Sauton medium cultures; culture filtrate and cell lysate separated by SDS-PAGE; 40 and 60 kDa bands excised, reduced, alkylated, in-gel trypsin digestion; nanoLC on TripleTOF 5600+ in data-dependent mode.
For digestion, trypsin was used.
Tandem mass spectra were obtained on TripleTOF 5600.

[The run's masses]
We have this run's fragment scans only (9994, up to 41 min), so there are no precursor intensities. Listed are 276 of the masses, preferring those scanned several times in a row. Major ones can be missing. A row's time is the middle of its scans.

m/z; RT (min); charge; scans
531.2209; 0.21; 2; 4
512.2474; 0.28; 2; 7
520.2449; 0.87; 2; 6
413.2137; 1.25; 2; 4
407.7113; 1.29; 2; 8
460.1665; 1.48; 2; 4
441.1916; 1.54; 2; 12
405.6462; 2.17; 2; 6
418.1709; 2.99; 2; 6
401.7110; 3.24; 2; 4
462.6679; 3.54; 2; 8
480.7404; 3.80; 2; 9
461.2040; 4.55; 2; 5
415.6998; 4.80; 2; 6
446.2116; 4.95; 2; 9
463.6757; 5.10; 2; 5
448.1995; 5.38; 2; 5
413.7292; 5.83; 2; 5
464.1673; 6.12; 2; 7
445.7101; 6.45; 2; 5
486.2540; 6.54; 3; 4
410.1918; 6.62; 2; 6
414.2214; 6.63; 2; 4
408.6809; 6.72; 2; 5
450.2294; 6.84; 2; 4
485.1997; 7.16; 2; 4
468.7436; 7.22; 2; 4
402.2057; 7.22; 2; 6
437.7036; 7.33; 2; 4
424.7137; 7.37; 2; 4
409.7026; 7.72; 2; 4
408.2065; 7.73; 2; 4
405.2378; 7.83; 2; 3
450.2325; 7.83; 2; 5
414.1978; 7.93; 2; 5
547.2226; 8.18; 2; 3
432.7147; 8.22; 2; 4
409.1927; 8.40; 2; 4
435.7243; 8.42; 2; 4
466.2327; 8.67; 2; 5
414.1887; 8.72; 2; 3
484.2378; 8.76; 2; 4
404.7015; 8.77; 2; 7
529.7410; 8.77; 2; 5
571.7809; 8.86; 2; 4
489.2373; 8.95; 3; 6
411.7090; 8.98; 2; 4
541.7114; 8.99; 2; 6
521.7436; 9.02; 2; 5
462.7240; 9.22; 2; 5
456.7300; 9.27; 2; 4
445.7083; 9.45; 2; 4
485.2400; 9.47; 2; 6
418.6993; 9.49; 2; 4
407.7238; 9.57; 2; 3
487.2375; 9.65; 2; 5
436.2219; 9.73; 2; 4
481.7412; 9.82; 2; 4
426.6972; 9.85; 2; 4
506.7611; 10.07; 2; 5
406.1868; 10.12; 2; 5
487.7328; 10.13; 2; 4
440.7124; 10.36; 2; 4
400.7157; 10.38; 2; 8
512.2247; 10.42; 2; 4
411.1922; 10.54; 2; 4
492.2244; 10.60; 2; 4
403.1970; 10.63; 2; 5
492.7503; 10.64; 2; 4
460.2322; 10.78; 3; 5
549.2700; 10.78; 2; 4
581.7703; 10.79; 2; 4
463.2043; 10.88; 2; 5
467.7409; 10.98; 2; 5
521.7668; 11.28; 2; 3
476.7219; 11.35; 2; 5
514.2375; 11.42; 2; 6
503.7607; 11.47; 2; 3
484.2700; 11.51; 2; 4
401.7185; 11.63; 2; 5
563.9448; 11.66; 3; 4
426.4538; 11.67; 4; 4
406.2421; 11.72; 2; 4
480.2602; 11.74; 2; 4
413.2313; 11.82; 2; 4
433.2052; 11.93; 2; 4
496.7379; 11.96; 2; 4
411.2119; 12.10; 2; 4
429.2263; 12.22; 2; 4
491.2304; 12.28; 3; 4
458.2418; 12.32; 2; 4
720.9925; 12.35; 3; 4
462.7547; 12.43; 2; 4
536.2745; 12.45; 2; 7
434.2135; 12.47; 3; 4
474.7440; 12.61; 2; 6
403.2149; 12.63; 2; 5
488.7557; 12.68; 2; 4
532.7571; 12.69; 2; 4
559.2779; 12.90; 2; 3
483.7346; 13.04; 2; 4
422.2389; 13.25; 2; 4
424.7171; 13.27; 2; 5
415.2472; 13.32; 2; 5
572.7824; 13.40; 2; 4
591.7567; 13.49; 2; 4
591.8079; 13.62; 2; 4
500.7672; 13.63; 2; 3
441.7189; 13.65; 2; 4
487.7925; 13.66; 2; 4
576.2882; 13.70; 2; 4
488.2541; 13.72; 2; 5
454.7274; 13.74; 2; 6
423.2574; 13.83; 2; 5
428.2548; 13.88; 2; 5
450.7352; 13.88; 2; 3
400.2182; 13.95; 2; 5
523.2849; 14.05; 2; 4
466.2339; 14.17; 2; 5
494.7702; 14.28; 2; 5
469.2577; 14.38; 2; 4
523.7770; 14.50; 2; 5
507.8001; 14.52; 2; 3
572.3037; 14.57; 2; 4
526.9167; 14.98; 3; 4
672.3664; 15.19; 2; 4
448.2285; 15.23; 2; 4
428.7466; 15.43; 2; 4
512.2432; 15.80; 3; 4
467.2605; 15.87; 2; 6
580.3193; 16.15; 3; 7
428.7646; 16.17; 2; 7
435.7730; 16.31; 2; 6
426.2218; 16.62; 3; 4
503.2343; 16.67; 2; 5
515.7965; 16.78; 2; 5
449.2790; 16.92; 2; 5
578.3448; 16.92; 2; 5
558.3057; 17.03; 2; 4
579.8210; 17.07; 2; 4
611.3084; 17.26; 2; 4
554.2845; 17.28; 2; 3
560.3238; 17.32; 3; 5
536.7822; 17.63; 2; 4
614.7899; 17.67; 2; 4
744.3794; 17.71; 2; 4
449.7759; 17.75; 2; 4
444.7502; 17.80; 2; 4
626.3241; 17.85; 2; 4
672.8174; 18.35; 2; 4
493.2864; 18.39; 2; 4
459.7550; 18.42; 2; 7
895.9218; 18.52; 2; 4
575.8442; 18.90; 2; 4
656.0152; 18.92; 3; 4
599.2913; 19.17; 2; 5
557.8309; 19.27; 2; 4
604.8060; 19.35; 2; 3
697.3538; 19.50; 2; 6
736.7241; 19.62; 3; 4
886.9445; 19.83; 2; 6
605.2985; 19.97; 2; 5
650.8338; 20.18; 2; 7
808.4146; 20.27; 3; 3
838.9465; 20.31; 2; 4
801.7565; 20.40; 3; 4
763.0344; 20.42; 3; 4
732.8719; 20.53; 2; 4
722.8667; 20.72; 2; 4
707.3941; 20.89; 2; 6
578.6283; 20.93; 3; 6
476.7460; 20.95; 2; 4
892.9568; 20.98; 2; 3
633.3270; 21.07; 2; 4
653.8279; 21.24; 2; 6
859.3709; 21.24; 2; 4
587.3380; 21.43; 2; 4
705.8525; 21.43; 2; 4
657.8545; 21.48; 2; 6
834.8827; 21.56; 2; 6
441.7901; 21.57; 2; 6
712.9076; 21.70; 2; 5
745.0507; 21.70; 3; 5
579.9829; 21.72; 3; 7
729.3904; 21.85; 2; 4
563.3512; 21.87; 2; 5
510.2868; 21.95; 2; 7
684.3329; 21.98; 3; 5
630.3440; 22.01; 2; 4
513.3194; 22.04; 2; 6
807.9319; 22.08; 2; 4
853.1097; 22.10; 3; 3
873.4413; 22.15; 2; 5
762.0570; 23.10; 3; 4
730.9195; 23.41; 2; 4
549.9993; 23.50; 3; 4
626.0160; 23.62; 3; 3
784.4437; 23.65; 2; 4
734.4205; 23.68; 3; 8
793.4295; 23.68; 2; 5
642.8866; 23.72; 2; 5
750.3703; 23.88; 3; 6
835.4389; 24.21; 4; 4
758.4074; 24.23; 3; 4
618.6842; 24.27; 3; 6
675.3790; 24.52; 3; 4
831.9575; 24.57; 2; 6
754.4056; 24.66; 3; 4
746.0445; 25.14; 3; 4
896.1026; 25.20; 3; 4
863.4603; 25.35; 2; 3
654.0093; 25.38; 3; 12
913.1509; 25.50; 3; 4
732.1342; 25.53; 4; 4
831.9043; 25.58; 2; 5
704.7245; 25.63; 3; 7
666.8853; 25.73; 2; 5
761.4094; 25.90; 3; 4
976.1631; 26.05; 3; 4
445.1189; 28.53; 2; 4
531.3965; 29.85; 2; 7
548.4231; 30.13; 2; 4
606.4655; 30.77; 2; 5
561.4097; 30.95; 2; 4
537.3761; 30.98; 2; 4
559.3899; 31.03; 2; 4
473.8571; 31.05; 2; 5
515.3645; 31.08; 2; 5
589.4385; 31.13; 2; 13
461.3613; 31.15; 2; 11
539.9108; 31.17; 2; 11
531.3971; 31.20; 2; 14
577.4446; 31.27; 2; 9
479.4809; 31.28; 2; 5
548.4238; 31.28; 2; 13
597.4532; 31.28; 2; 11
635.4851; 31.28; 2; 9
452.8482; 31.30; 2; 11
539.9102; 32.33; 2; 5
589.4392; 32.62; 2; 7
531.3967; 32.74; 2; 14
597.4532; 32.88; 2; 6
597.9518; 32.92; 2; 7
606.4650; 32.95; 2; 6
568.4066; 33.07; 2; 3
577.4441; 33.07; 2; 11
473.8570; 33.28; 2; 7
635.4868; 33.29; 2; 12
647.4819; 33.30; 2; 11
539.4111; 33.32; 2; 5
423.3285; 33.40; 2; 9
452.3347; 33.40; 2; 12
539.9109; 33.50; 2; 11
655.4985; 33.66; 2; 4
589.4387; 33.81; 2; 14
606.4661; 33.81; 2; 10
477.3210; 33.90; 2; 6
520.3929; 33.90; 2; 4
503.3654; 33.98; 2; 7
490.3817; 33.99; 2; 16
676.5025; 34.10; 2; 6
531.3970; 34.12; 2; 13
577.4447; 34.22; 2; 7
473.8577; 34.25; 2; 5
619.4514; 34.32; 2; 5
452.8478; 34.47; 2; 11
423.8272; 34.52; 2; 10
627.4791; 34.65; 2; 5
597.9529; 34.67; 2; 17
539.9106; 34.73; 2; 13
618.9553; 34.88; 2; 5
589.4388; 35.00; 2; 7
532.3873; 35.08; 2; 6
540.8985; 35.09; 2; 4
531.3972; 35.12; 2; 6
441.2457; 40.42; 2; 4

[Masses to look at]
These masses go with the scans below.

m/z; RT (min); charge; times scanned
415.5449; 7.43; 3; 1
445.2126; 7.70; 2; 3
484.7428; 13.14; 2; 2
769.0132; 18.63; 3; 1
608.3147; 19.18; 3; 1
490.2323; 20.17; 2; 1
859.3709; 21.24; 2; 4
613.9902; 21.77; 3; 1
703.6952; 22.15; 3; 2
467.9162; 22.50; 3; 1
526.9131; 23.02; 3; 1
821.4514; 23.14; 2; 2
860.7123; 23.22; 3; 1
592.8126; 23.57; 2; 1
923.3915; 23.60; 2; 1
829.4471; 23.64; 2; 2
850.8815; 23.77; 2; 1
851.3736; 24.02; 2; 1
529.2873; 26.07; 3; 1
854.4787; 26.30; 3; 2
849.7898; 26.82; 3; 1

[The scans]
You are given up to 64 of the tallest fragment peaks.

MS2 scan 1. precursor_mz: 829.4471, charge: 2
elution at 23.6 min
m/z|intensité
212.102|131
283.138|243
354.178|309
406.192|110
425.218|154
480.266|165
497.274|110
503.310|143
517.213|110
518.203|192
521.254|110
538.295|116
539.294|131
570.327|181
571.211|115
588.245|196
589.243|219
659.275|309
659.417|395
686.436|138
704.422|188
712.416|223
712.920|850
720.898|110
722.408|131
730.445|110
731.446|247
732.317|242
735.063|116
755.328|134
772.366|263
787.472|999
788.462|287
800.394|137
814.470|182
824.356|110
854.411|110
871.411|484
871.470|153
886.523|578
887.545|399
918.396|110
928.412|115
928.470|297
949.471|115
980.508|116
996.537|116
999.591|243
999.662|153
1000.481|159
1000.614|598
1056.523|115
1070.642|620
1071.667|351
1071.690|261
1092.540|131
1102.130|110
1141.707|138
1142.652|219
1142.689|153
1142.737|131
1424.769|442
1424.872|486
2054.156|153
Interpretation: AM(diox)PNAAALVGAGVTALAK, 85%; alternatively something unlisted, 15%
Interpreted peaks: 503.31 [y5] | 659.42 [y7 +GV] | 730.45 [y8 +A] | 787.47 [y9 +G] | 886.52 [y10 +V] | 999.59 [y11 +L] | 1070.64 [y12 +A] | 1141.71 [y13 +A] | 712.42 [y16^2 +PNA] | 517.21 [b5] | 588.25 [b6 +A] | 659.28 [b7 +A] | 772.37 [b8 +L] | 871.41 [b9 +V] | 928.47 [b10 +G] | 1056.52 [b12 +AG] | 571.21 [b6-NH3] | 755.33 [b8-NH3] | 854.41 [b9-NH3] | 283.14 [internal PNA] | 354.18 [internal PNAA] | 425.22 [internal PNAAA] | 538.30 [internal PNAAAL] | 788.46 [y9 iso1]

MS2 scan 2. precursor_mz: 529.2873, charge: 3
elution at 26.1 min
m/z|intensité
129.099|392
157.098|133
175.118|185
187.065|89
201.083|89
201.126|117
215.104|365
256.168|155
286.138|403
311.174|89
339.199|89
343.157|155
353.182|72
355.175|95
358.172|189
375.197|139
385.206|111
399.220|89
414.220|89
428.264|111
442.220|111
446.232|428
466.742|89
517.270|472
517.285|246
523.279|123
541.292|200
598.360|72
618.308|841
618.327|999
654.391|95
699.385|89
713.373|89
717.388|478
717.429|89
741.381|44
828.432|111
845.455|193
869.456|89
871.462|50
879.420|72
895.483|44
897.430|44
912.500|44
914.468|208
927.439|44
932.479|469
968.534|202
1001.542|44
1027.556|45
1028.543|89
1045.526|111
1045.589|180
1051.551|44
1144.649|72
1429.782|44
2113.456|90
Interpretation: GVVDAVISQVTAAAER, 99%
Interpreted peaks: 175.12 [y1 +R] | 375.20 [y3 +AE] | 446.23 [y4 +A] | 517.27 [y5 +A] | 618.33 [y6 +T] | 717.39 [y7 +V] | 845.46 [y8 +Q] | 932.48 [y9 +S] | 466.74 [y9^2] | 1045.59 [y10 +I] | 523.28 [y10^2] | 1144.65 [y11 +V] | 1429.78 [y14 +VDA] | 157.10 [b2 +GV] | 256.17 [b3 +V] | 442.22 [b5 +DA] | 541.29 [b6 +V] | 654.39 [b7 +I] | 869.46 [b9 +SQ] | 968.53 [b10 +V] | 358.17 [y3-NH3] | 215.10 [y4-NH3^2] | 699.39 [y7-H2O] | 828.43 [y8-NH3] | 414.22 [y8-H2O^2] | 914.47 [y9-H2O] | 1027.56 [y10-H2O] | 1028.54 [y10-NH3] | 353.18 [b4-H2O] | 1051.55 [b11-H2O] | 129.10 [a2] | 201.08 [internal AE] | 201.13 [internal IS] | 286.14 [internal VDA] | 343.16 [internal AAAE] | 385.21 [internal VVDA] | 399.22 [internal DAVI]

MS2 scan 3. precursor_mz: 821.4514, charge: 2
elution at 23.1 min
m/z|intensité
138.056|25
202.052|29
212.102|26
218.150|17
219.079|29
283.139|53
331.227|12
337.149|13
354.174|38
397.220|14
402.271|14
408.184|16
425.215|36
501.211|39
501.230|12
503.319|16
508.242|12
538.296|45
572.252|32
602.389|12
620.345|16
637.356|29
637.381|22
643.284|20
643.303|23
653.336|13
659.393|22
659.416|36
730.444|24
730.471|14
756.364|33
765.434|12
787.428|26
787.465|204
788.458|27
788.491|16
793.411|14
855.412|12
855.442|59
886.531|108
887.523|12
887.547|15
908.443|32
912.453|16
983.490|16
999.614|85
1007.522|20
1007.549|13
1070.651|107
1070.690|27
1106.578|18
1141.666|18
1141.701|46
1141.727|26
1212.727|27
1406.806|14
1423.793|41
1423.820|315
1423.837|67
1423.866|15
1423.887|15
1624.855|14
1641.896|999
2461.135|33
Against scan 1, the neutral mass is about 15.99 Da lighter. Shared peaks include that scan's y5, y7, y8, y9, y10, y11, y12 and y13. Shifted by that mass: that scan's b5 to 501.21, b6 to 572.25, b7 to 643.28, b8 to 756.36.
Interpretation: AM(ox)PNAAALVGAGVTALAK, 99%
Interpreted peaks: 218.15 [y2 +AK] | 331.23 [y3 +L] | 402.27 [y4 +A] | 503.32 [y5 +T] | 602.39 [y6 +V] | 659.42 [y7 +G] | 730.44 [y8 +A] | 787.47 [y9 +G] | 886.53 [y10 +V] | 999.61 [y11 +L] | 1070.65 [y12 +A] | 1141.70 [y13 +A] | 1212.73 [y14 +A] | 1423.82 [y16 +PN] | 219.08 [b2 +AM(ox)] | 501.21 [b5 +PNA] | 572.25 [b6 +A] | 643.28 [b7 +A] | 756.36 [b8 +L] | 855.44 [b9 +V] | 912.45 [b10 +G] | 983.49 [b11 +A] | 1406.81 [y16-NH3] | 508.24 [b6-CH4SO] | 1641.90 [prec] | 283.14 [internal PNA] | 354.17 [internal PNAA] | 425.22 [internal PNAAA] | 538.30 [internal PNAAAL] | 788.46 [y9 iso1] | 887.52 [y10 iso1] | 887.55 [y10 iso1]

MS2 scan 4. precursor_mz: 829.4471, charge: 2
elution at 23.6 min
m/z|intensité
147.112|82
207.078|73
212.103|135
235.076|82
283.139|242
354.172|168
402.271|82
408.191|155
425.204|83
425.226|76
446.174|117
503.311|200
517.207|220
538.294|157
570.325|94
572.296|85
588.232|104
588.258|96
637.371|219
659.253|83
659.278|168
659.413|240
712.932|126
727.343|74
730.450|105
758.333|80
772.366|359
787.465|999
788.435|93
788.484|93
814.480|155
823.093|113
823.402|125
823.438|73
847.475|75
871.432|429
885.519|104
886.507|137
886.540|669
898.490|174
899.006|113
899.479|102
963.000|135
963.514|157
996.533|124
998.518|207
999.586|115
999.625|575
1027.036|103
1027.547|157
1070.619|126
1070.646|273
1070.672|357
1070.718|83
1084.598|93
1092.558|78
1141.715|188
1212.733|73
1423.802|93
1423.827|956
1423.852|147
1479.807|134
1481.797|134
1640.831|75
The same precursor as scan 1 and at about the same time. The peaks in common include scan 1's b8, y5, y7, y8, y9, y10, y12 and y13.
Interpretation: AM(diox)PNAAALVGAGVTALAK, 90%
Interpreted peaks: 147.11 [y1 +K] | 402.27 [y4 +ALA] | 503.31 [y5 +T] | 659.41 [y7 +GV] | 730.45 [y8 +A] | 787.47 [y9 +G] | 886.54 [y10 +V] | 999.63 [y11 +L] | 1070.65 [y12 +A] | 1141.72 [y13 +A] | 1212.73 [y14 +A] | 1423.83 [y16 +PN] | 235.08 [b2 +AM(diox)] | 446.17 [b4 +PN] | 517.21 [b5 +A] | 588.23 [b6 +A] | 659.28 [b7 +A] | 772.37 [b8 +L] | 871.43 [b9 +V] | 207.08 [a2] | 212.10 [internal PN] | 283.14 [internal PNA] | 354.17 [internal PNAA] | 538.29 [internal PNAAAL]

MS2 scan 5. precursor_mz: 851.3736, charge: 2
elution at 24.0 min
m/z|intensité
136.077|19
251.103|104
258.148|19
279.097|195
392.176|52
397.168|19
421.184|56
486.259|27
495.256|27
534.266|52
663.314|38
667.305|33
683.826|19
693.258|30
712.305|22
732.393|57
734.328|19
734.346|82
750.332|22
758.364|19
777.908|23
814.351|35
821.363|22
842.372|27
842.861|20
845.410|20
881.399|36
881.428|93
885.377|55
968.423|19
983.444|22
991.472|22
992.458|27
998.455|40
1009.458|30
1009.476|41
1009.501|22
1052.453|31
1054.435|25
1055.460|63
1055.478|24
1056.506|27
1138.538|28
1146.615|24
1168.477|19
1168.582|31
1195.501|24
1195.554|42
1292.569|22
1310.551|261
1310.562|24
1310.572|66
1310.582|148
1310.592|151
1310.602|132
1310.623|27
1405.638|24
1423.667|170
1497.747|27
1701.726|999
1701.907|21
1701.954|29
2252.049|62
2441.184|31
Interpretation: DYIN(deam)GEQFAELMDR, 99%
Interpreted peaks: 421.18 [y3 +MDR] | 534.27 [y4 +L] | 663.31 [y5 +E] | 734.35 [y6 +A] | 881.43 [y7 +F] | 1009.48 [y8 +Q] | 1138.54 [y9 +E] | 1195.55 [y10 +G] | 1310.57 [y11 +N(deam)] | 1423.67 [y12 +I] | 712.31 [y12^2] | 279.10 [b2 +DY] | 392.18 [b3 +I] | 693.26 [b6 +N(deam)GE] | 821.36 [b7 +Q] | 968.42 [b8 +F] | 1168.48 [b10 +AE] | 991.47 [y8-H2O] | 992.46 [y8-NH3] | 1292.57 [y11-H2O] | 1405.64 [y12-H2O] | 251.10 [a2] | 842.37 [prec-H2O^2] | 842.86 [prec-NH3^2] | 1701.73 [prec] | 136.08 [immonium Y]

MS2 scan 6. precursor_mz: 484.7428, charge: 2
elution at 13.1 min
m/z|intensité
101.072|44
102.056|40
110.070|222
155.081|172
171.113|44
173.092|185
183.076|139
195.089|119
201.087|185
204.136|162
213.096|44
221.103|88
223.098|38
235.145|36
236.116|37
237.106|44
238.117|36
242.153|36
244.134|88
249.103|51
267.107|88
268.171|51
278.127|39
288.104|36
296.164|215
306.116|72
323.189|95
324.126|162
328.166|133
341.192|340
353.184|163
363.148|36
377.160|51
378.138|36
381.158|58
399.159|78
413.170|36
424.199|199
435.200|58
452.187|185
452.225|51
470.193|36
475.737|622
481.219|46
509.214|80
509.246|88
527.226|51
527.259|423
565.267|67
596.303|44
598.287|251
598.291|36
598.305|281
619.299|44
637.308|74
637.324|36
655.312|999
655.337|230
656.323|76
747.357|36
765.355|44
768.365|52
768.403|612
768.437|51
Interpretation: EALGAGEHGK, 99%
Interpreted peaks: 204.14 [y2 +GK] | 341.19 [y3 +H] | 527.26 [y5 +GE] | 598.29 [y6 +A] | 655.31 [y7 +G] | 328.17 [y7^2] | 768.40 [y8 +L] | 201.09 [b2 +EA] | 765.36 [b8] | 323.19 [y3-H2O] | 452.23 [y4-H2O] | 509.25 [y5-H2O] | 637.31 [y7-H2O] | 183.08 [b2-H2O] | 296.16 [b3-H2O] | 353.18 [b4-H2O] | 747.36 [b8-H2O] | 102.06 [a1] | 173.09 [a2] | 475.74 [prec-H2O^2] | 171.11 [internal LG] | 195.09 [internal HG] | 242.15 [internal ALG] | 249.10 [internal EH-H2O] | 267.11 [internal EH] | 306.12 [internal GEH-H2O] | 324.13 [internal GEH] | 381.16 [internal GEHG] | 110.07 [immonium H] | 656.32 [y7 iso1]

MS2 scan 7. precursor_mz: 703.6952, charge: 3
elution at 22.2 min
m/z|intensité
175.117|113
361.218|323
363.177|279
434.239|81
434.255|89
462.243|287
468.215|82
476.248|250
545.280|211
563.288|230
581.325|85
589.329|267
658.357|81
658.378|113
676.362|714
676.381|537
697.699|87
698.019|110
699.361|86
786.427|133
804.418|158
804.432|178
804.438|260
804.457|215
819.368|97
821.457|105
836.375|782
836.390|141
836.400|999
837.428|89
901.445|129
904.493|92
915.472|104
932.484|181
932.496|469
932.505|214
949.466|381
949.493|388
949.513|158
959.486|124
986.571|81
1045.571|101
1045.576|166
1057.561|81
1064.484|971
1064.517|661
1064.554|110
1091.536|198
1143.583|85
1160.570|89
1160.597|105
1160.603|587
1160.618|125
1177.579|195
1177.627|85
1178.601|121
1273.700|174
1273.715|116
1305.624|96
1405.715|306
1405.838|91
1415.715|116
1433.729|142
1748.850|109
Interpretation: PGAHVTLQQLDLC(cam)SLDSVR, 99%
Interpreted peaks: 175.12 [y1 +R] | 361.22 [y3 +SV] | 476.25 [y4 +D] | 589.33 [y5 +L] | 676.36 [y6 +S] | 836.39 [y7 +C(cam)] | 949.47 [y8 +L] | 1064.52 [y9 +D] | 1177.58 [y10 +L] | 1305.62 [y11 +Q] | 363.18 [b4] | 462.24 [b5 +V] | 563.29 [b6 +T] | 676.38 [b7 +L] | 804.44 [b8 +Q] | 932.50 [b9 +Q] | 1045.58 [b10 +L] | 1160.60 [b11 +D] | 1273.70 [b12 +L] | 1433.73 [b13 +C(cam)] | 1748.85 [b16 +SLD] | 819.37 [y7-NH3] | 1160.57 [y10-NH3] | 545.28 [b6-H2O] | 658.36 [b7-H2O] | 786.43 [b8-H2O] | 915.47 [b9-NH3] | 1143.58 [b11-NH3] | 1415.72 [b13-H2O] | 959.49 [b18-NH3^2] | 434.26 [a5] | 904.49 [a9] | 1405.72 [a13] | 697.70 [prec-H2O^3] | 698.02 [prec-NH3^3] | 1178.60 [y10 iso1]

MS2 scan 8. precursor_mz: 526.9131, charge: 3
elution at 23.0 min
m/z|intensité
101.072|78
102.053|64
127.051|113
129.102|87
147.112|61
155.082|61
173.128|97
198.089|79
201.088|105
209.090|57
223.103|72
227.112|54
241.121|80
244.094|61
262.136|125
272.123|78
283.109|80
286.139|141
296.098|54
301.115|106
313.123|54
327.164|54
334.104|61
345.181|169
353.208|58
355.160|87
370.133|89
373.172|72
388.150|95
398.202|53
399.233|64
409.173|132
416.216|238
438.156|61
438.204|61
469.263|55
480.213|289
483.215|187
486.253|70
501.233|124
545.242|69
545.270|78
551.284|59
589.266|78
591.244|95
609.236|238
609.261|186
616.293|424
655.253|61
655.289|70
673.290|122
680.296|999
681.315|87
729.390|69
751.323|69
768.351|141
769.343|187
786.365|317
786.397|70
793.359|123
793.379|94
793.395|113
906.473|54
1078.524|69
Interpretation: GDQSIGDLIAEAM(ox)DK, 99%
Interpreted peaks: 147.11 [y1 +K] | 262.14 [y2 +D] | 409.17 [y3 +M(ox)] | 480.21 [y4 +A] | 609.26 [y5 +E] | 680.30 [y6 +A] | 793.38 [y7 +I] | 906.47 [y8 +L] | 1078.52 [y10 +GD] | 301.12 [b3 +GDQ] | 388.15 [b4 +S] | 501.23 [b5 +I] | 673.29 [b7 +GD] | 786.37 [b8 +L] | 129.10 [y1-H2O] | 345.18 [y3-CH4SO] | 416.22 [y4-CH4SO] | 591.24 [y5-H2O] | 616.29 [y6-CH4SO] | 729.39 [y7-CH4SO] | 283.11 [b3-H2O] | 370.13 [b4-H2O] | 483.22 [b5-H2O] | 655.25 [b7-H2O] | 768.35 [b8-H2O] | 769.34 [b8-NH3] | 201.09 [internal AE] | 244.09 [internal DQ] | 272.12 [internal AEA] | 286.14 [internal IGD] | 334.10 [internal AM(ox)D] | 373.17 [internal SIGD] | 101.07 [immonium Q] | 102.05 [immonium E]

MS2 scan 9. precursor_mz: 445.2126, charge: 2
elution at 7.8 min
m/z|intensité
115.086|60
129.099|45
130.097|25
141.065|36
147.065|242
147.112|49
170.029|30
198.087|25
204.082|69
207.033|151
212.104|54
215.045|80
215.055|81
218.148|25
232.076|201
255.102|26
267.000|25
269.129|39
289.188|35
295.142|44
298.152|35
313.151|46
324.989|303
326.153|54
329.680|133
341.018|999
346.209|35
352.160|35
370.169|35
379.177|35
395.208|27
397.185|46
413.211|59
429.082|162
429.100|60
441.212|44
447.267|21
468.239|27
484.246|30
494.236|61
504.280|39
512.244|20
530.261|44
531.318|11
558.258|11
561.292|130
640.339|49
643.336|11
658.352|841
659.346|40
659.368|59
Interpretation: AC(cam)PGGTGAAK, 99%
Interpreted peaks: 147.11 [y1 +K] | 218.15 [y2 +A] | 289.19 [y3 +A] | 346.21 [y4 +G] | 504.28 [y6 +GT] | 561.29 [y7 +G] | 658.35 [y8 +P] | 329.68 [y8^2] | 232.08 [b2 +AC(cam)] | 129.10 [y1-H2O] | 640.34 [y8-H2O] | 204.08 [a2] | 212.10 [internal PGG] | 313.15 [internal PGGT] | 370.17 [internal PGGTG] | 441.21 [internal PGGTGA] | 659.35 [y8 iso1]

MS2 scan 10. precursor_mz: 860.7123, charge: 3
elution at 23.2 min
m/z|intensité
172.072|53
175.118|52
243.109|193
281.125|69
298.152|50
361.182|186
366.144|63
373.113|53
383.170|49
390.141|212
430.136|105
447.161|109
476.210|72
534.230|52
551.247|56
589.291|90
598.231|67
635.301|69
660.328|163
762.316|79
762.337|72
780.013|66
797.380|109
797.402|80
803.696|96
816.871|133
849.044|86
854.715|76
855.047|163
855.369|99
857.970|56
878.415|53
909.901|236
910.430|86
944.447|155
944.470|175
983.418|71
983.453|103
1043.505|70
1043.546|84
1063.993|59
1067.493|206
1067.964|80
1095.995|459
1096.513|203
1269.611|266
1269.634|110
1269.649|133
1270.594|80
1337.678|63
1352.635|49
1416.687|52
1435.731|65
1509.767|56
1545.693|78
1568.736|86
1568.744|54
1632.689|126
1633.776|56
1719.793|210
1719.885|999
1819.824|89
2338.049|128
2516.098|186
Interpretation: GNAM(ox)GPAFWSEM(ox)PEVFHALDADR, 99%
Interpreted peaks: 175.12 [y1 +R] | 361.18 [y3 +AD] | 476.21 [y4 +D] | 589.29 [y5 +L] | 660.33 [y6 +A] | 797.38 [y7 +H] | 944.45 [y8 +F] | 1043.55 [y9 +V] | 1269.61 [y11 +PE] | 635.30 [y11^2] | 1416.69 [y12 +M(ox)] | 1545.69 [y13 +E] | 1632.69 [y14 +S] | 816.87 [y14^2] | 909.90 [y15^2 +W] | 983.45 [y16^2 +F] | 1067.49 [y18^2 +PA] | 1096.00 [y19^2 +G] | 2338.05 [y20 +M(ox)] | 780.01 [y20^3] | 803.70 [y21^3 +A] | 172.07 [b2 +GN] | 243.11 [b3 +A] | 390.14 [b4 +M(ox)] | 447.16 [b5 +G] | 762.32 [b8 +PAF] | 1352.64 [y12-CH4SO] | 1568.74 [y14-CH4SO] | 1063.99 [y19-CH4SO^2] | 373.11 [b4-NH3] | 383.17 [b5-CH4SO] | 430.14 [b5-NH3] | 551.25 [b7-CH4SO] | 598.23 [b7-NH3] | 854.72 [prec-H2O^3] | 855.05 [prec-NH3^3] | 855.37 [prec-NH3^3 iso1] | 1096.51 [y19^2 iso1] | 1270.59 [y11 iso1]

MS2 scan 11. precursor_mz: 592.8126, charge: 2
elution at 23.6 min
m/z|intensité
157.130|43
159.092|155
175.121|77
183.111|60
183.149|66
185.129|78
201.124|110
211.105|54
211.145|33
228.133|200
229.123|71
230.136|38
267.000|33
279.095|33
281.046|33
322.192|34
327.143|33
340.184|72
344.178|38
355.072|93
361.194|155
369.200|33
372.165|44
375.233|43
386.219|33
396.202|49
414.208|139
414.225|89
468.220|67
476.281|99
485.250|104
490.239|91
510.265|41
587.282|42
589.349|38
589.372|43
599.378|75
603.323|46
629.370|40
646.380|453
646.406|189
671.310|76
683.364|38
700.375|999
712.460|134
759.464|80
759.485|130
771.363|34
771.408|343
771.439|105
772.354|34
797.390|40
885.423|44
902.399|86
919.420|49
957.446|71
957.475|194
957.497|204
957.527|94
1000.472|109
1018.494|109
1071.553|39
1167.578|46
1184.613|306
Interpretation: LNWAPIEWR, 99%
Interpreted peaks: 175.12 [y1 +R] | 361.19 [y2 +W] | 490.24 [y3 +E] | 603.32 [y4 +I] | 700.38 [y5 +P] | 771.41 [y6 +A] | 386.22 [y6^2] | 957.50 [y7 +W] | 1071.55 [y8 +N] | 228.13 [b2 +LN] | 414.21 [b3 +W] | 485.25 [b4 +A] | 344.18 [y2-NH3] | 683.36 [y5-NH3] | 211.11 [b2-NH3] | 396.20 [b3-H2O] | 468.22 [b4-NH3] | 1184.61 [prec] | 183.15 [internal PI-CO] | 211.15 [internal PI] | 340.18 [internal PIE] | 372.17 [internal NWA] | 159.09 [immonium W]

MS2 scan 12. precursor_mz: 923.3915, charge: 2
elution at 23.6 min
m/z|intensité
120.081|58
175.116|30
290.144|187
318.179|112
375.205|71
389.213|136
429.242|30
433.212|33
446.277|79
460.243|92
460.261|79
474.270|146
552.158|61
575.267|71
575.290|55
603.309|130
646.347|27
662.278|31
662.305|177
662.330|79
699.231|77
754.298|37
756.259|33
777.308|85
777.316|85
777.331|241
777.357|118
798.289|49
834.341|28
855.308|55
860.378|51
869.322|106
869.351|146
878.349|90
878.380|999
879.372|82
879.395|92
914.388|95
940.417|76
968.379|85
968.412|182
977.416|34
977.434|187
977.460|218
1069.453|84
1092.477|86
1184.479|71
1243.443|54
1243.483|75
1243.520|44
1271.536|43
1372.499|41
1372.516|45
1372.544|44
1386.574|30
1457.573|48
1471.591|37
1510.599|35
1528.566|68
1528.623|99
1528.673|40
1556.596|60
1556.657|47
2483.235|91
Interpretation: GLFGVEC(triox)DVTDSDAVDR, 90%
Interpreted peaks: 175.12 [y1 +R] | 290.14 [y2 +D] | 389.21 [y3 +V] | 460.24 [y4 +A] | 575.29 [y5 +D] | 662.31 [y6 +S] | 777.33 [y7 +D] | 878.38 [y8 +T] | 977.46 [y9 +V] | 1092.48 [y10 +D] | 1243.48 [y11 +C(triox)] | 1372.52 [y12 +E] | 1471.59 [y13 +V] | 1528.62 [y14 +G] | 318.18 [b3 +GLF] | 375.21 [b4 +G] | 474.27 [b5 +V] | 603.31 [b6 +E] | 754.30 [b7 +C(triox)] | 869.32 [b8 +D] | 968.41 [b9 +V] | 1069.45 [b10 +T] | 1184.48 [b11 +D] | 1271.54 [b12 +S] | 1386.57 [b13 +D] | 1457.57 [b14 +A] | 1556.66 [b15 +V] | 860.38 [y8-H2O] | 1510.60 [y14-H2O] | 446.28 [a5] | 940.42 [a9] | 1243.52 [a12] | 914.39 [prec-H2O^2] | 433.21 [internal FGVE] | 120.08 [immonium F] | 879.37 [y8 iso1] | 879.40 [y8 iso1]

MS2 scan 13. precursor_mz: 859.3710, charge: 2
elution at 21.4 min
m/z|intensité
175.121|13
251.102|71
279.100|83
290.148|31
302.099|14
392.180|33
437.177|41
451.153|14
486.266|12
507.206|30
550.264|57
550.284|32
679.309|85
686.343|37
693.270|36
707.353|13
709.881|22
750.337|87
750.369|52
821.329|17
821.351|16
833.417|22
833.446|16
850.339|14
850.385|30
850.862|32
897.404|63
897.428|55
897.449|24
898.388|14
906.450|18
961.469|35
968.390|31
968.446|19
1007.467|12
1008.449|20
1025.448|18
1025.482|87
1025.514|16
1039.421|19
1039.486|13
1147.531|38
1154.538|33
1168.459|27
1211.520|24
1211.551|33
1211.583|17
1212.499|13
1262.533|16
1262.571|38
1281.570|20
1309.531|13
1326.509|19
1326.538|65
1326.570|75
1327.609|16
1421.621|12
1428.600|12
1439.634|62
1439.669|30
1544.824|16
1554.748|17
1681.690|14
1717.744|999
Compared with scan 5, this peptide measures about 15.99 Da heavier. Recurring here: that scan's b2, b3, b6 and b10. Shifted by that mass: that scan's y3 to 437.18, y4 to 550.26, y5 to 679.31, y6 to 750.34, y7 to 897.40.
Interpretation: DYIN(deam)GEQFAELM(ox)DR, 99%
Interpreted peaks: 175.12 [y1 +R] | 290.15 [y2 +D] | 437.18 [y3 +M(ox)] | 550.26 [y4 +L] | 679.31 [y5 +E] | 750.34 [y6 +A] | 897.40 [y7 +F] | 1025.48 [y8 +Q] | 1154.54 [y9 +E] | 1211.55 [y10 +G] | 1326.57 [y11 +N(deam)] | 1439.63 [y12 +I] | 279.10 [b2 +DY] | 392.18 [b3 +I] | 507.21 [b4 +N(deam)] | 693.27 [b6 +GE] | 821.33 [b7 +Q] | 968.39 [b8 +F] | 1039.42 [b9 +A] | 1168.46 [b10 +E] | 1281.57 [b11 +L] | 1428.60 [b12 +M(ox)] | 486.27 [y4-CH4SO] | 686.34 [y6-CH4SO] | 833.42 [y7-CH4SO] | 961.47 [y8-CH4SO] | 1007.47 [y8-H2O] | 1008.45 [y8-NH3] | 1147.53 [y10-CH4SO] | 1262.57 [y11-CH4SO] | 1309.53 [y11-NH3] | 1421.62 [y12-H2O] | 251.10 [a2] | 850.39 [prec-H2O^2] | 850.86 [prec-NH3^2] | 1717.74 [prec] | 302.10 [internal N(deam)GE]

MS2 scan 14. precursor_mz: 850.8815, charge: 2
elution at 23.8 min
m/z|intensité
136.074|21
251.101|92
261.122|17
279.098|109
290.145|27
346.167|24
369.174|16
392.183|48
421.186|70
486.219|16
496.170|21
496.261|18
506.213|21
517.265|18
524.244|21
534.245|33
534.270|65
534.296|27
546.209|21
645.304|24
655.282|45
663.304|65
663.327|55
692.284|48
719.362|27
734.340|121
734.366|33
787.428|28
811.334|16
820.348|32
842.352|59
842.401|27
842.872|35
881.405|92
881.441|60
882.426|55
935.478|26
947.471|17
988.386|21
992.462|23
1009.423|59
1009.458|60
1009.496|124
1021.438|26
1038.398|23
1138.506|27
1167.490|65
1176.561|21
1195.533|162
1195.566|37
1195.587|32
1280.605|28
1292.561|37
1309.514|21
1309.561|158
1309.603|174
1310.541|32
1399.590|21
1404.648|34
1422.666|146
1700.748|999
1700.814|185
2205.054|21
Against scan 5, the neutral mass is about 0.98 Da lighter. Recurring here: scan 5's b2, b3, y3, y4, y5, y6, y8 and y10. Moved by the same mass: scan 5's b6 to 692.28, b10 to 1167.49, y11 to 1309.60, y12 to 1422.67.
Interpretation: DYINGEQFAELMDR, 99%
Interpreted peaks: 290.15 [y2 +DR] | 421.19 [y3 +M] | 534.27 [y4 +L] | 663.30 [y5 +E] | 734.34 [y6 +A] | 881.41 [y7 +F] | 1009.46 [y8 +Q] | 1138.51 [y9 +E] | 1195.53 [y10 +G] | 1309.60 [y11 +N] | 655.28 [y11^2] | 1422.67 [y12 +I] | 279.10 [b2 +DY] | 392.18 [b3 +I] | 506.21 [b4 +N] | 692.28 [b6 +GE] | 820.35 [b7 +Q] | 1167.49 [b10 +FAE] | 1280.61 [b11 +L] | 645.30 [y5-H2O] | 992.46 [y8-NH3] | 1292.56 [y11-NH3] | 1404.65 [y12-H2O] | 546.21 [b5-NH3] | 1021.44 [b9-NH3] | 251.10 [a2] | 842.35 [prec-NH3^2] | 1700.75 [prec] | 136.07 [immonium Y]

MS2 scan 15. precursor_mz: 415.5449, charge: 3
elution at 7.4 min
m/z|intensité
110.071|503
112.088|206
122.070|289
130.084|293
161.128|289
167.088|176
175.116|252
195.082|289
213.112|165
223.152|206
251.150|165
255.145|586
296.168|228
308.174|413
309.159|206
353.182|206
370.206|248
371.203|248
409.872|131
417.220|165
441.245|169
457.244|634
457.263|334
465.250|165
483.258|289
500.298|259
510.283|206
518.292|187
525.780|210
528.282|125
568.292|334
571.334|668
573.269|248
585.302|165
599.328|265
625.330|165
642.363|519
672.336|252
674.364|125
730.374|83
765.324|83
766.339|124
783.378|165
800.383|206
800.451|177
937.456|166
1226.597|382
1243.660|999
Interpretation: GHLHQSQGQPR, 95%
Interpreted peaks: 175.12 [y1 +R] | 457.24 [y4 +GQP] | 585.30 [y5 +Q] | 672.34 [y6 +S] | 800.38 [y7 +Q] | 937.46 [y8 +H] | 525.78 [y9^2 +L] | 195.08 [b2 +GH] | 308.17 [b3 +L] | 573.27 [b5 +HQ] | 255.15 [y2-NH3] | 568.29 [y5-NH3] | 783.38 [y7-NH3] | 167.09 [a2] | 409.87 [prec-NH3^3] | 110.07 [immonium H] | 112.09 [immonium R-NH3]

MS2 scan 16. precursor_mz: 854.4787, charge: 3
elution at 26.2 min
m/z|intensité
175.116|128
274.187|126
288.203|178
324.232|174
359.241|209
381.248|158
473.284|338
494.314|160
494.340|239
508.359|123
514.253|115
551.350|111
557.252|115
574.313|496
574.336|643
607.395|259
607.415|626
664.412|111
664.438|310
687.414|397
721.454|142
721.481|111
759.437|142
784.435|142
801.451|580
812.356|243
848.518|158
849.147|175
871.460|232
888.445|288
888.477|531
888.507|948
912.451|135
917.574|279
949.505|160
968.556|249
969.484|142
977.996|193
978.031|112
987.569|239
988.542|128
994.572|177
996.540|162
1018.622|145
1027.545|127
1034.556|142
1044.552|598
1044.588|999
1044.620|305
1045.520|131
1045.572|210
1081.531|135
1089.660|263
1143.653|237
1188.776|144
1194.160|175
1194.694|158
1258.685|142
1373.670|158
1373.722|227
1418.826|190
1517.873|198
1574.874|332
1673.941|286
Interpretation: VAPILLGGPVTAVDDVGVSNITNALR, 99%
Interpreted peaks: 175.12 [y1 +R] | 288.20 [y2 +L] | 359.24 [y3 +A] | 473.28 [y4 +N] | 574.34 [y5 +T] | 687.41 [y6 +I] | 801.45 [y7 +N] | 888.48 [y8 +S] | 987.57 [y9 +V] | 1044.59 [y10 +G] | 1143.65 [y11 +V] | 1258.69 [y12 +D] | 1373.72 [y13 +D] | 949.51 [y19^2] | 978.00 [y20^2 +G] | 1034.56 [y21^2 +L] | 381.25 [b4] | 494.34 [b5 +L] | 607.42 [b6 +L] | 664.44 [b7 +G] | 721.45 [b8 +G] | 917.57 [b10 +PV] | 1018.62 [b11 +T] | 1089.66 [b12 +A] | 1188.78 [b13 +V] | 1418.83 [b15 +DD] | 1517.87 [b16 +V] | 1574.87 [b17 +G] | 1673.94 [b18 +V] | 784.44 [y7-NH3] | 871.46 [y8-NH3] | 1027.55 [y10-NH3] | 912.45 [y18-NH3^2] | 969.48 [y20-NH3^2] | 324.23 [internal PIL] | 551.35 [internal PILLGG]

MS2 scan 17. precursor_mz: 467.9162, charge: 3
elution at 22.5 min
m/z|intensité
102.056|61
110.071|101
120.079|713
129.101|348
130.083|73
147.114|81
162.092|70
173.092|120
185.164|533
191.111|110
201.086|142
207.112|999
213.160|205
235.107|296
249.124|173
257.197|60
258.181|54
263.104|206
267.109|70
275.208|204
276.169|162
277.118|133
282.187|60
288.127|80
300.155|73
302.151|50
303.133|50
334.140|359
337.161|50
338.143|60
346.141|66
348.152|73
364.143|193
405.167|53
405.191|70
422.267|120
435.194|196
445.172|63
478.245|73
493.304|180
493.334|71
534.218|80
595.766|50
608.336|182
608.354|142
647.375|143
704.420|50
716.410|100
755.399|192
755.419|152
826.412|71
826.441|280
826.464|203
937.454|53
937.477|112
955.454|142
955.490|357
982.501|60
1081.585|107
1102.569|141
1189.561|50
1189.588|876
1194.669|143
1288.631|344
Interpretation: IVSFEAFDAFKK, 99%
Interpreted peaks: 147.11 [y1 +K] | 275.21 [y2 +K] | 422.27 [y3 +F] | 493.30 [y4 +A] | 608.34 [y5 +D] | 755.40 [y6 +F] | 826.44 [y7 +A] | 955.49 [y8 +E] | 478.25 [y8^2] | 1102.57 [y9 +F] | 1189.59 [y10 +S] | 1288.63 [y11 +V] | 213.16 [b2 +IV] | 129.10 [y1-H2O] | 130.08 [y1-NH3] | 257.20 [y2-H2O] | 258.18 [y2-NH3] | 937.48 [y8-H2O] | 282.19 [b3-H2O] | 185.16 [a2] | 173.09 [internal EA-CO] | 201.09 [internal EA] | 207.11 [internal SF-CO] | 235.11 [internal SF] | 249.12 [internal FE-CO] | 263.10 [internal FD] | 276.17 [internal FK] | 277.12 [internal FE] | 334.14 [internal AFD] | 346.14 [internal SFE-H2O] | 348.15 [internal FEA] | 364.14 [internal SFE] | 102.06 [immonium E] | 120.08 [immonium F]

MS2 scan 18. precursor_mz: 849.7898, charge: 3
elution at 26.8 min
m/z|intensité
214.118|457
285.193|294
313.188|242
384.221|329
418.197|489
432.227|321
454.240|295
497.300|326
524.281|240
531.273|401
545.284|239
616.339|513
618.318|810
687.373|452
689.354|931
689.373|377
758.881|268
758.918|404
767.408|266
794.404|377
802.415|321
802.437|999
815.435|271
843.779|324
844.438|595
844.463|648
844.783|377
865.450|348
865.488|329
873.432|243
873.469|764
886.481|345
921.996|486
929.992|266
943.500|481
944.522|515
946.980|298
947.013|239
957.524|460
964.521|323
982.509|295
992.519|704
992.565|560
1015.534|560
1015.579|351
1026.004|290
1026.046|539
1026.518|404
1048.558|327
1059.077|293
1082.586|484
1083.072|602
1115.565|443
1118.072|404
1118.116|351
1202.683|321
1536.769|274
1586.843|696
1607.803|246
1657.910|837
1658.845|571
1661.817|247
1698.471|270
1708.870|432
Interpretation: AAAVALSAALTAAAHAATAGAQAALDAAR, 99%
Interpreted peaks: 432.23 [y4] | 545.28 [y5 +L] | 616.34 [y6 +A] | 687.37 [y7 +A] | 815.44 [y8 +Q] | 886.48 [y9 +A] | 943.50 [y10 +G] | 1115.57 [y12 +TA] | 1536.77 [y17] | 1607.80 [y18 +A] | 1708.87 [y19 +T] | 947.01 [y21^2 +AL] | 982.51 [y22^2 +A] | 1026.05 [y23^2 +S] | 1118.12 [y25^2 +AL] | 802.44 [y27^3 +AV] | 214.12 [b3 +AAA] | 313.19 [b4 +V] | 384.22 [b5 +A] | 497.30 [b6 +L] | 1082.59 [b13] | 767.41 [b18^2] | 689.35 [y15-NH3^2] | 1586.84 [b19-H2O] | 922.00 [b22-H2O^2] | 957.52 [b23-H2O^2] | 285.19 [a4] | 843.78 [prec-H2O^3]

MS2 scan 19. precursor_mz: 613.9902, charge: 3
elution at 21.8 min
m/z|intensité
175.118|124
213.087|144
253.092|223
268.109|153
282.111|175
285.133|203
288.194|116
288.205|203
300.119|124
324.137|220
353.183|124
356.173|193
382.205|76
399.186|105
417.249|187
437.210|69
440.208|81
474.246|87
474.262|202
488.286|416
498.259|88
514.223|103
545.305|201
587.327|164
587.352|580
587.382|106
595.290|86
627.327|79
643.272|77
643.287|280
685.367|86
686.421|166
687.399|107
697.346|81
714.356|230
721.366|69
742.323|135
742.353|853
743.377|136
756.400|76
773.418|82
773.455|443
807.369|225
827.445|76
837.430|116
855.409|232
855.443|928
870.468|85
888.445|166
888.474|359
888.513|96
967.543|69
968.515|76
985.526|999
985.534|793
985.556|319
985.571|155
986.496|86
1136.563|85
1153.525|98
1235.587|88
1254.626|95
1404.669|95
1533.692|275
Interpretation: FHATGEVLPDSVVAELR, 99%
Interpreted peaks: 175.12 [y1 +R] | 288.21 [y2 +L] | 417.25 [y3 +E] | 488.29 [y4 +A] | 587.35 [y5 +V] | 686.42 [y6 +V] | 773.46 [y7 +S] | 888.47 [y8 +D] | 985.53 [y9 +P] | 285.13 [b2 +FH] | 356.17 [b3 +A] | 643.29 [b6 +TGE] | 742.35 [b7 +V] | 855.44 [b8 +L] | 627.33 [b12^2] | 870.47 [y8-H2O] | 967.54 [y9-H2O] | 968.52 [y9-NH3] | 837.43 [b8-H2O] | 1136.56 [b11-H2O] | 1235.59 [b12-H2O] | 714.36 [a7] | 827.45 [a8] | 213.09 [internal PD] | 282.11 [internal PDS-H2O] | 300.12 [internal PDS] | 399.19 [internal PDSV] | 498.26 [internal PDSVV]
Probably co-isolated: DHAILGNIGHFDNEIDM(ox)AGLER (4+), giving 253.09 [b2] | 437.21 [b4] | 474.26 [y4] | 545.31 [y5] | 721.37 [b7] | 807.37 [y7] | 1404.67 [b13] | 1533.69 [b14]

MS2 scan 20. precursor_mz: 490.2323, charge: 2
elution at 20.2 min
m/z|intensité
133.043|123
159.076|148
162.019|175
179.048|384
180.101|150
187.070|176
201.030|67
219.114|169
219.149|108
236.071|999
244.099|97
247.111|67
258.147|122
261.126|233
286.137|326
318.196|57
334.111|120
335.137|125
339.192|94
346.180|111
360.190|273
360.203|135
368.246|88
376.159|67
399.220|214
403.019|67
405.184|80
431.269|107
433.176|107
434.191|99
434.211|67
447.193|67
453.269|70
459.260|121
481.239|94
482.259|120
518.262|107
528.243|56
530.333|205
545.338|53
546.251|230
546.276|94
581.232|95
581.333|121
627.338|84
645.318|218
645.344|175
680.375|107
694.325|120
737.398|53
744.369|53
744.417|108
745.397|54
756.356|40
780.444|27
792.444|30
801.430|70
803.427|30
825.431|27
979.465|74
Interpretation: DAVLM(ox)VVGC(cam), 99%
Interpreted peaks: 179.05 [y1 +C(cam)] | 236.07 [y2 +G] | 335.14 [y3 +V] | 434.21 [y4 +V] | 581.23 [y5 +M(ox)] | 694.33 [y6 +L] | 187.07 [b2 +DA] | 286.14 [b3 +V] | 399.22 [b4 +L] | 546.25 [b5 +M(ox)] | 645.32 [b6 +V] | 744.42 [b7 +V] | 801.43 [b8 +G] | 482.26 [b5-CH4SO] | 528.24 [b5-H2O] | 581.33 [b6-CH4SO] | 627.34 [b6-H2O] | 159.08 [a2] | 258.15 [a3] | 518.26 [a5] | 481.24 [prec-H2O^2] | 979.47 [prec] | 219.11 [internal M(ox)V-CO] | 247.11 [internal M(ox)V] | 261.13 [internal LM(ox)] | 346.18 [internal M(ox)VV] | 360.19 [internal VLM(ox)] | 459.26 [internal VLM(ox)V] | 133.04 [immonium C(cam)]

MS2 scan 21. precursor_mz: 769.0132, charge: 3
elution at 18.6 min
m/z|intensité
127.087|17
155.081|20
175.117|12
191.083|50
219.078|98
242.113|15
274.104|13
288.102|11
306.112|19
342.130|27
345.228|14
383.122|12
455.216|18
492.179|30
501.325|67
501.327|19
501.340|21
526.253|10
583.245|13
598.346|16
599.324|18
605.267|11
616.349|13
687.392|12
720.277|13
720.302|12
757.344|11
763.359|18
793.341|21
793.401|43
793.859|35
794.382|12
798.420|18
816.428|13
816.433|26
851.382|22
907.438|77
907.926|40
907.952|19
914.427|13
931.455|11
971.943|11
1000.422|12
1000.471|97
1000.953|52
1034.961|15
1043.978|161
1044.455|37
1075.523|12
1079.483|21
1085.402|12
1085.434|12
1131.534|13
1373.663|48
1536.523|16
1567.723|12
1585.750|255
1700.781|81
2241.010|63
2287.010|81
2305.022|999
Interpretation: M(ox)ASGELDPDELAEDEAN(deam)GLRR, 98%
Interpreted peaks: 175.12 [y1 +R] | 501.33 [y4 +GLR] | 616.35 [y5 +N(deam)] | 687.39 [y6 +A] | 816.43 [y7 +E] | 931.46 [y8 +D] | 1131.53 [y10 +AE] | 1373.66 [y12 +EL] | 1585.75 [y14 +PD] | 793.40 [y14^2] | 1700.78 [y15 +D] | 907.44 [y16^2 +L] | 971.94 [y17^2 +E] | 1000.47 [y18^2 +G] | 1043.98 [y19^2 +S] | 1079.48 [y20^2 +A] | 219.08 [b2 +M(ox)A] | 306.11 [b3 +S] | 492.18 [b5 +GE] | 605.27 [b6 +L] | 720.28 [b7 +D] | 599.32 [y5-NH3] | 798.42 [y7-H2O] | 914.43 [y8-NH3] | 1567.72 [y14-H2O] | 1034.96 [y19-H2O^2] | 155.08 [b2-CH4SO] | 242.11 [b3-CH4SO] | 288.10 [b3-H2O] | 191.08 [a2] | 763.36 [prec-NH3^3] | 2305.02 [prec] | 274.10 [internal SGE] | 342.13 [internal PDE] | 455.22 [internal ELDP] | 526.25 [internal PDELA] | 907.93 [y16^2 iso1] | 907.95 [y16^2 iso1]

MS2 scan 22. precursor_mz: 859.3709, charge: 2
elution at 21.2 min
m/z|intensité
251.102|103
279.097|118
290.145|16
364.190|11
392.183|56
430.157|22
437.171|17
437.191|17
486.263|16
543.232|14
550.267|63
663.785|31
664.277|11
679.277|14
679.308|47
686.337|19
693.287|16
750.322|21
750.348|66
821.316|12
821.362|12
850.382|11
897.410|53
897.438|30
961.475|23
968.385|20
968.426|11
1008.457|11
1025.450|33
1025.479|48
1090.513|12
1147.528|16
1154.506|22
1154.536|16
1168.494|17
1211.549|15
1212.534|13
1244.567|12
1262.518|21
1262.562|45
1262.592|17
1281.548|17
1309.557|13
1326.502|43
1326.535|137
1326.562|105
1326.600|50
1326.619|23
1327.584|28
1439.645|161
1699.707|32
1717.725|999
The same precursor as scan 13 and at about the same time. Shared peaks include that scan's y4, y5, y6, y7, y8, y10, y11 and y12.
Interpretation: DYIN(deam)GEQFAELM(ox)DR, 95%
Interpreted peaks: 290.15 [y2 +DR] | 437.19 [y3 +M(ox)] | 550.27 [y4 +L] | 679.31 [y5 +E] | 750.35 [y6 +A] | 897.41 [y7 +F] | 1025.48 [y8 +Q] | 1154.51 [y9 +E] | 1211.55 [y10 +G] | 1326.56 [y11 +N(deam)] | 663.79 [y11^2] | 1439.65 [y12 +I] | 279.10 [b2 +DY] | 392.18 [b3 +I] | 693.29 [b6 +N(deam)GE] | 821.32 [b7 +Q] | 968.39 [b8 +F] | 1168.49 [b10 +AE] | 1281.55 [b11 +L] | 486.26 [y4-CH4SO] | 686.34 [y6-CH4SO] | 961.48 [y8-CH4SO] | 1008.46 [y8-NH3] | 1090.51 [y9-CH4SO] | 1147.53 [y10-CH4SO] | 1262.56 [y11-CH4SO] | 1309.56 [y11-NH3] | 251.10 [a2] | 364.19 [a3] | 850.38 [prec-H2O^2] | 1717.73 [prec] | 430.16 [internal N(deam)GEQ] | 664.28 [y11^2 iso1] | 1212.53 [y10 iso1] | 1327.58 [y11 iso1]

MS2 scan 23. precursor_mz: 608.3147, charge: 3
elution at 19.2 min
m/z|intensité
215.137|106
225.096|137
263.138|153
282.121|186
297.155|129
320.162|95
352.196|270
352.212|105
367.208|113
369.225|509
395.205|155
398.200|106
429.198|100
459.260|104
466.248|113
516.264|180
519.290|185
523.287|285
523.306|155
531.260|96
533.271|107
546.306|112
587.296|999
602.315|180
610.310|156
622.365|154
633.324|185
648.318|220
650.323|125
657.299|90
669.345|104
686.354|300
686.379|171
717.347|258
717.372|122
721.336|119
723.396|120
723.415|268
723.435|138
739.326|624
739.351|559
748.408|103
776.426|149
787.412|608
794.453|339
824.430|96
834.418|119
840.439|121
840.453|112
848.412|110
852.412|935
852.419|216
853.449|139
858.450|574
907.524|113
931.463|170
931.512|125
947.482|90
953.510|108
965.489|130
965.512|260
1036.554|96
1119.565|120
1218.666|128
Interpretation: SHGLASGELIATVAM(ox)PPR, 90%
Interpreted peaks: 369.23 [y3 +PPR] | 516.26 [y4 +M(ox)] | 587.30 [y5 +A] | 686.35 [y6 +V] | 787.41 [y7 +T] | 858.45 [y8 +A] | 225.10 [b2 +SH] | 282.12 [b3 +G] | 395.21 [b4 +L] | 466.25 [b5 +A] | 610.31 [b7 +SG] | 739.33 [b8 +E] | 852.42 [b9 +L] | 965.51 [b10 +I] | 1036.55 [b11 +A] | 776.43 [b16^2] | 352.20 [y3-NH3] | 523.31 [y5-CH4SO] | 622.37 [y6-CH4SO] | 669.35 [y6-NH3] | 723.42 [y7-CH4SO] | 794.45 [y8-CH4SO] | 840.44 [y8-H2O] | 953.51 [y9-H2O] | 721.34 [b8-H2O] | 834.42 [b9-H2O] | 947.48 [b10-H2O] | 1119.57 [b12-H2O] | 1218.67 [b13-H2O] | 367.21 [a4] | 824.43 [a9] | 602.32 [prec-H2O^3]

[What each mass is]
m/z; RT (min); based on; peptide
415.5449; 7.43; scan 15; GHLHQSQGQPR
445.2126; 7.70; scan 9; AC(cam)PGGTGAAK
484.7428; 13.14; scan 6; EALGAGEHGK
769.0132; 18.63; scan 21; M(ox)ASGELDPDELAEDEAN(deam)GLRR
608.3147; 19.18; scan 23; SHGLASGELIATVAM(ox)PPR
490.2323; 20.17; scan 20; DAVLM(ox)VVGC(cam)
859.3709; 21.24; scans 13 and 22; DYIN(deam)GEQFAELM(ox)DR
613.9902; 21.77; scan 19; FHATGEVLPDSVVAELR
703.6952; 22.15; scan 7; PGAHVTLQQLDLC(cam)SLDSVR
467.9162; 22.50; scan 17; IVSFEAFDAFKK
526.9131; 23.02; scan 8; GDQSIGDLIAEAM(ox)DK
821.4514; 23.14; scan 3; AM(ox)PNAAALVGAGVTALAK
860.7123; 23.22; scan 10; GNAM(ox)GPAFWSEM(ox)PEVFHALDADR
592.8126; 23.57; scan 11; LNWAPIEWR
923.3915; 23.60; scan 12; GLFGVEC(triox)DVTDSDAVDR
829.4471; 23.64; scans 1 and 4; AM(diox)PNAAALVGAGVTALAK
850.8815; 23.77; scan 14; DYINGEQFAELMDR
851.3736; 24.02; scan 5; DYIN(deam)GEQFAELMDR
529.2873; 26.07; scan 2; GVVDAVISQVTAAAER
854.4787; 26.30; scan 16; VAPILLGGPVTAVDDVGVSNITNALR
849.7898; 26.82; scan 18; AAAVALSAALTAAAHAATAGAQAALDAAR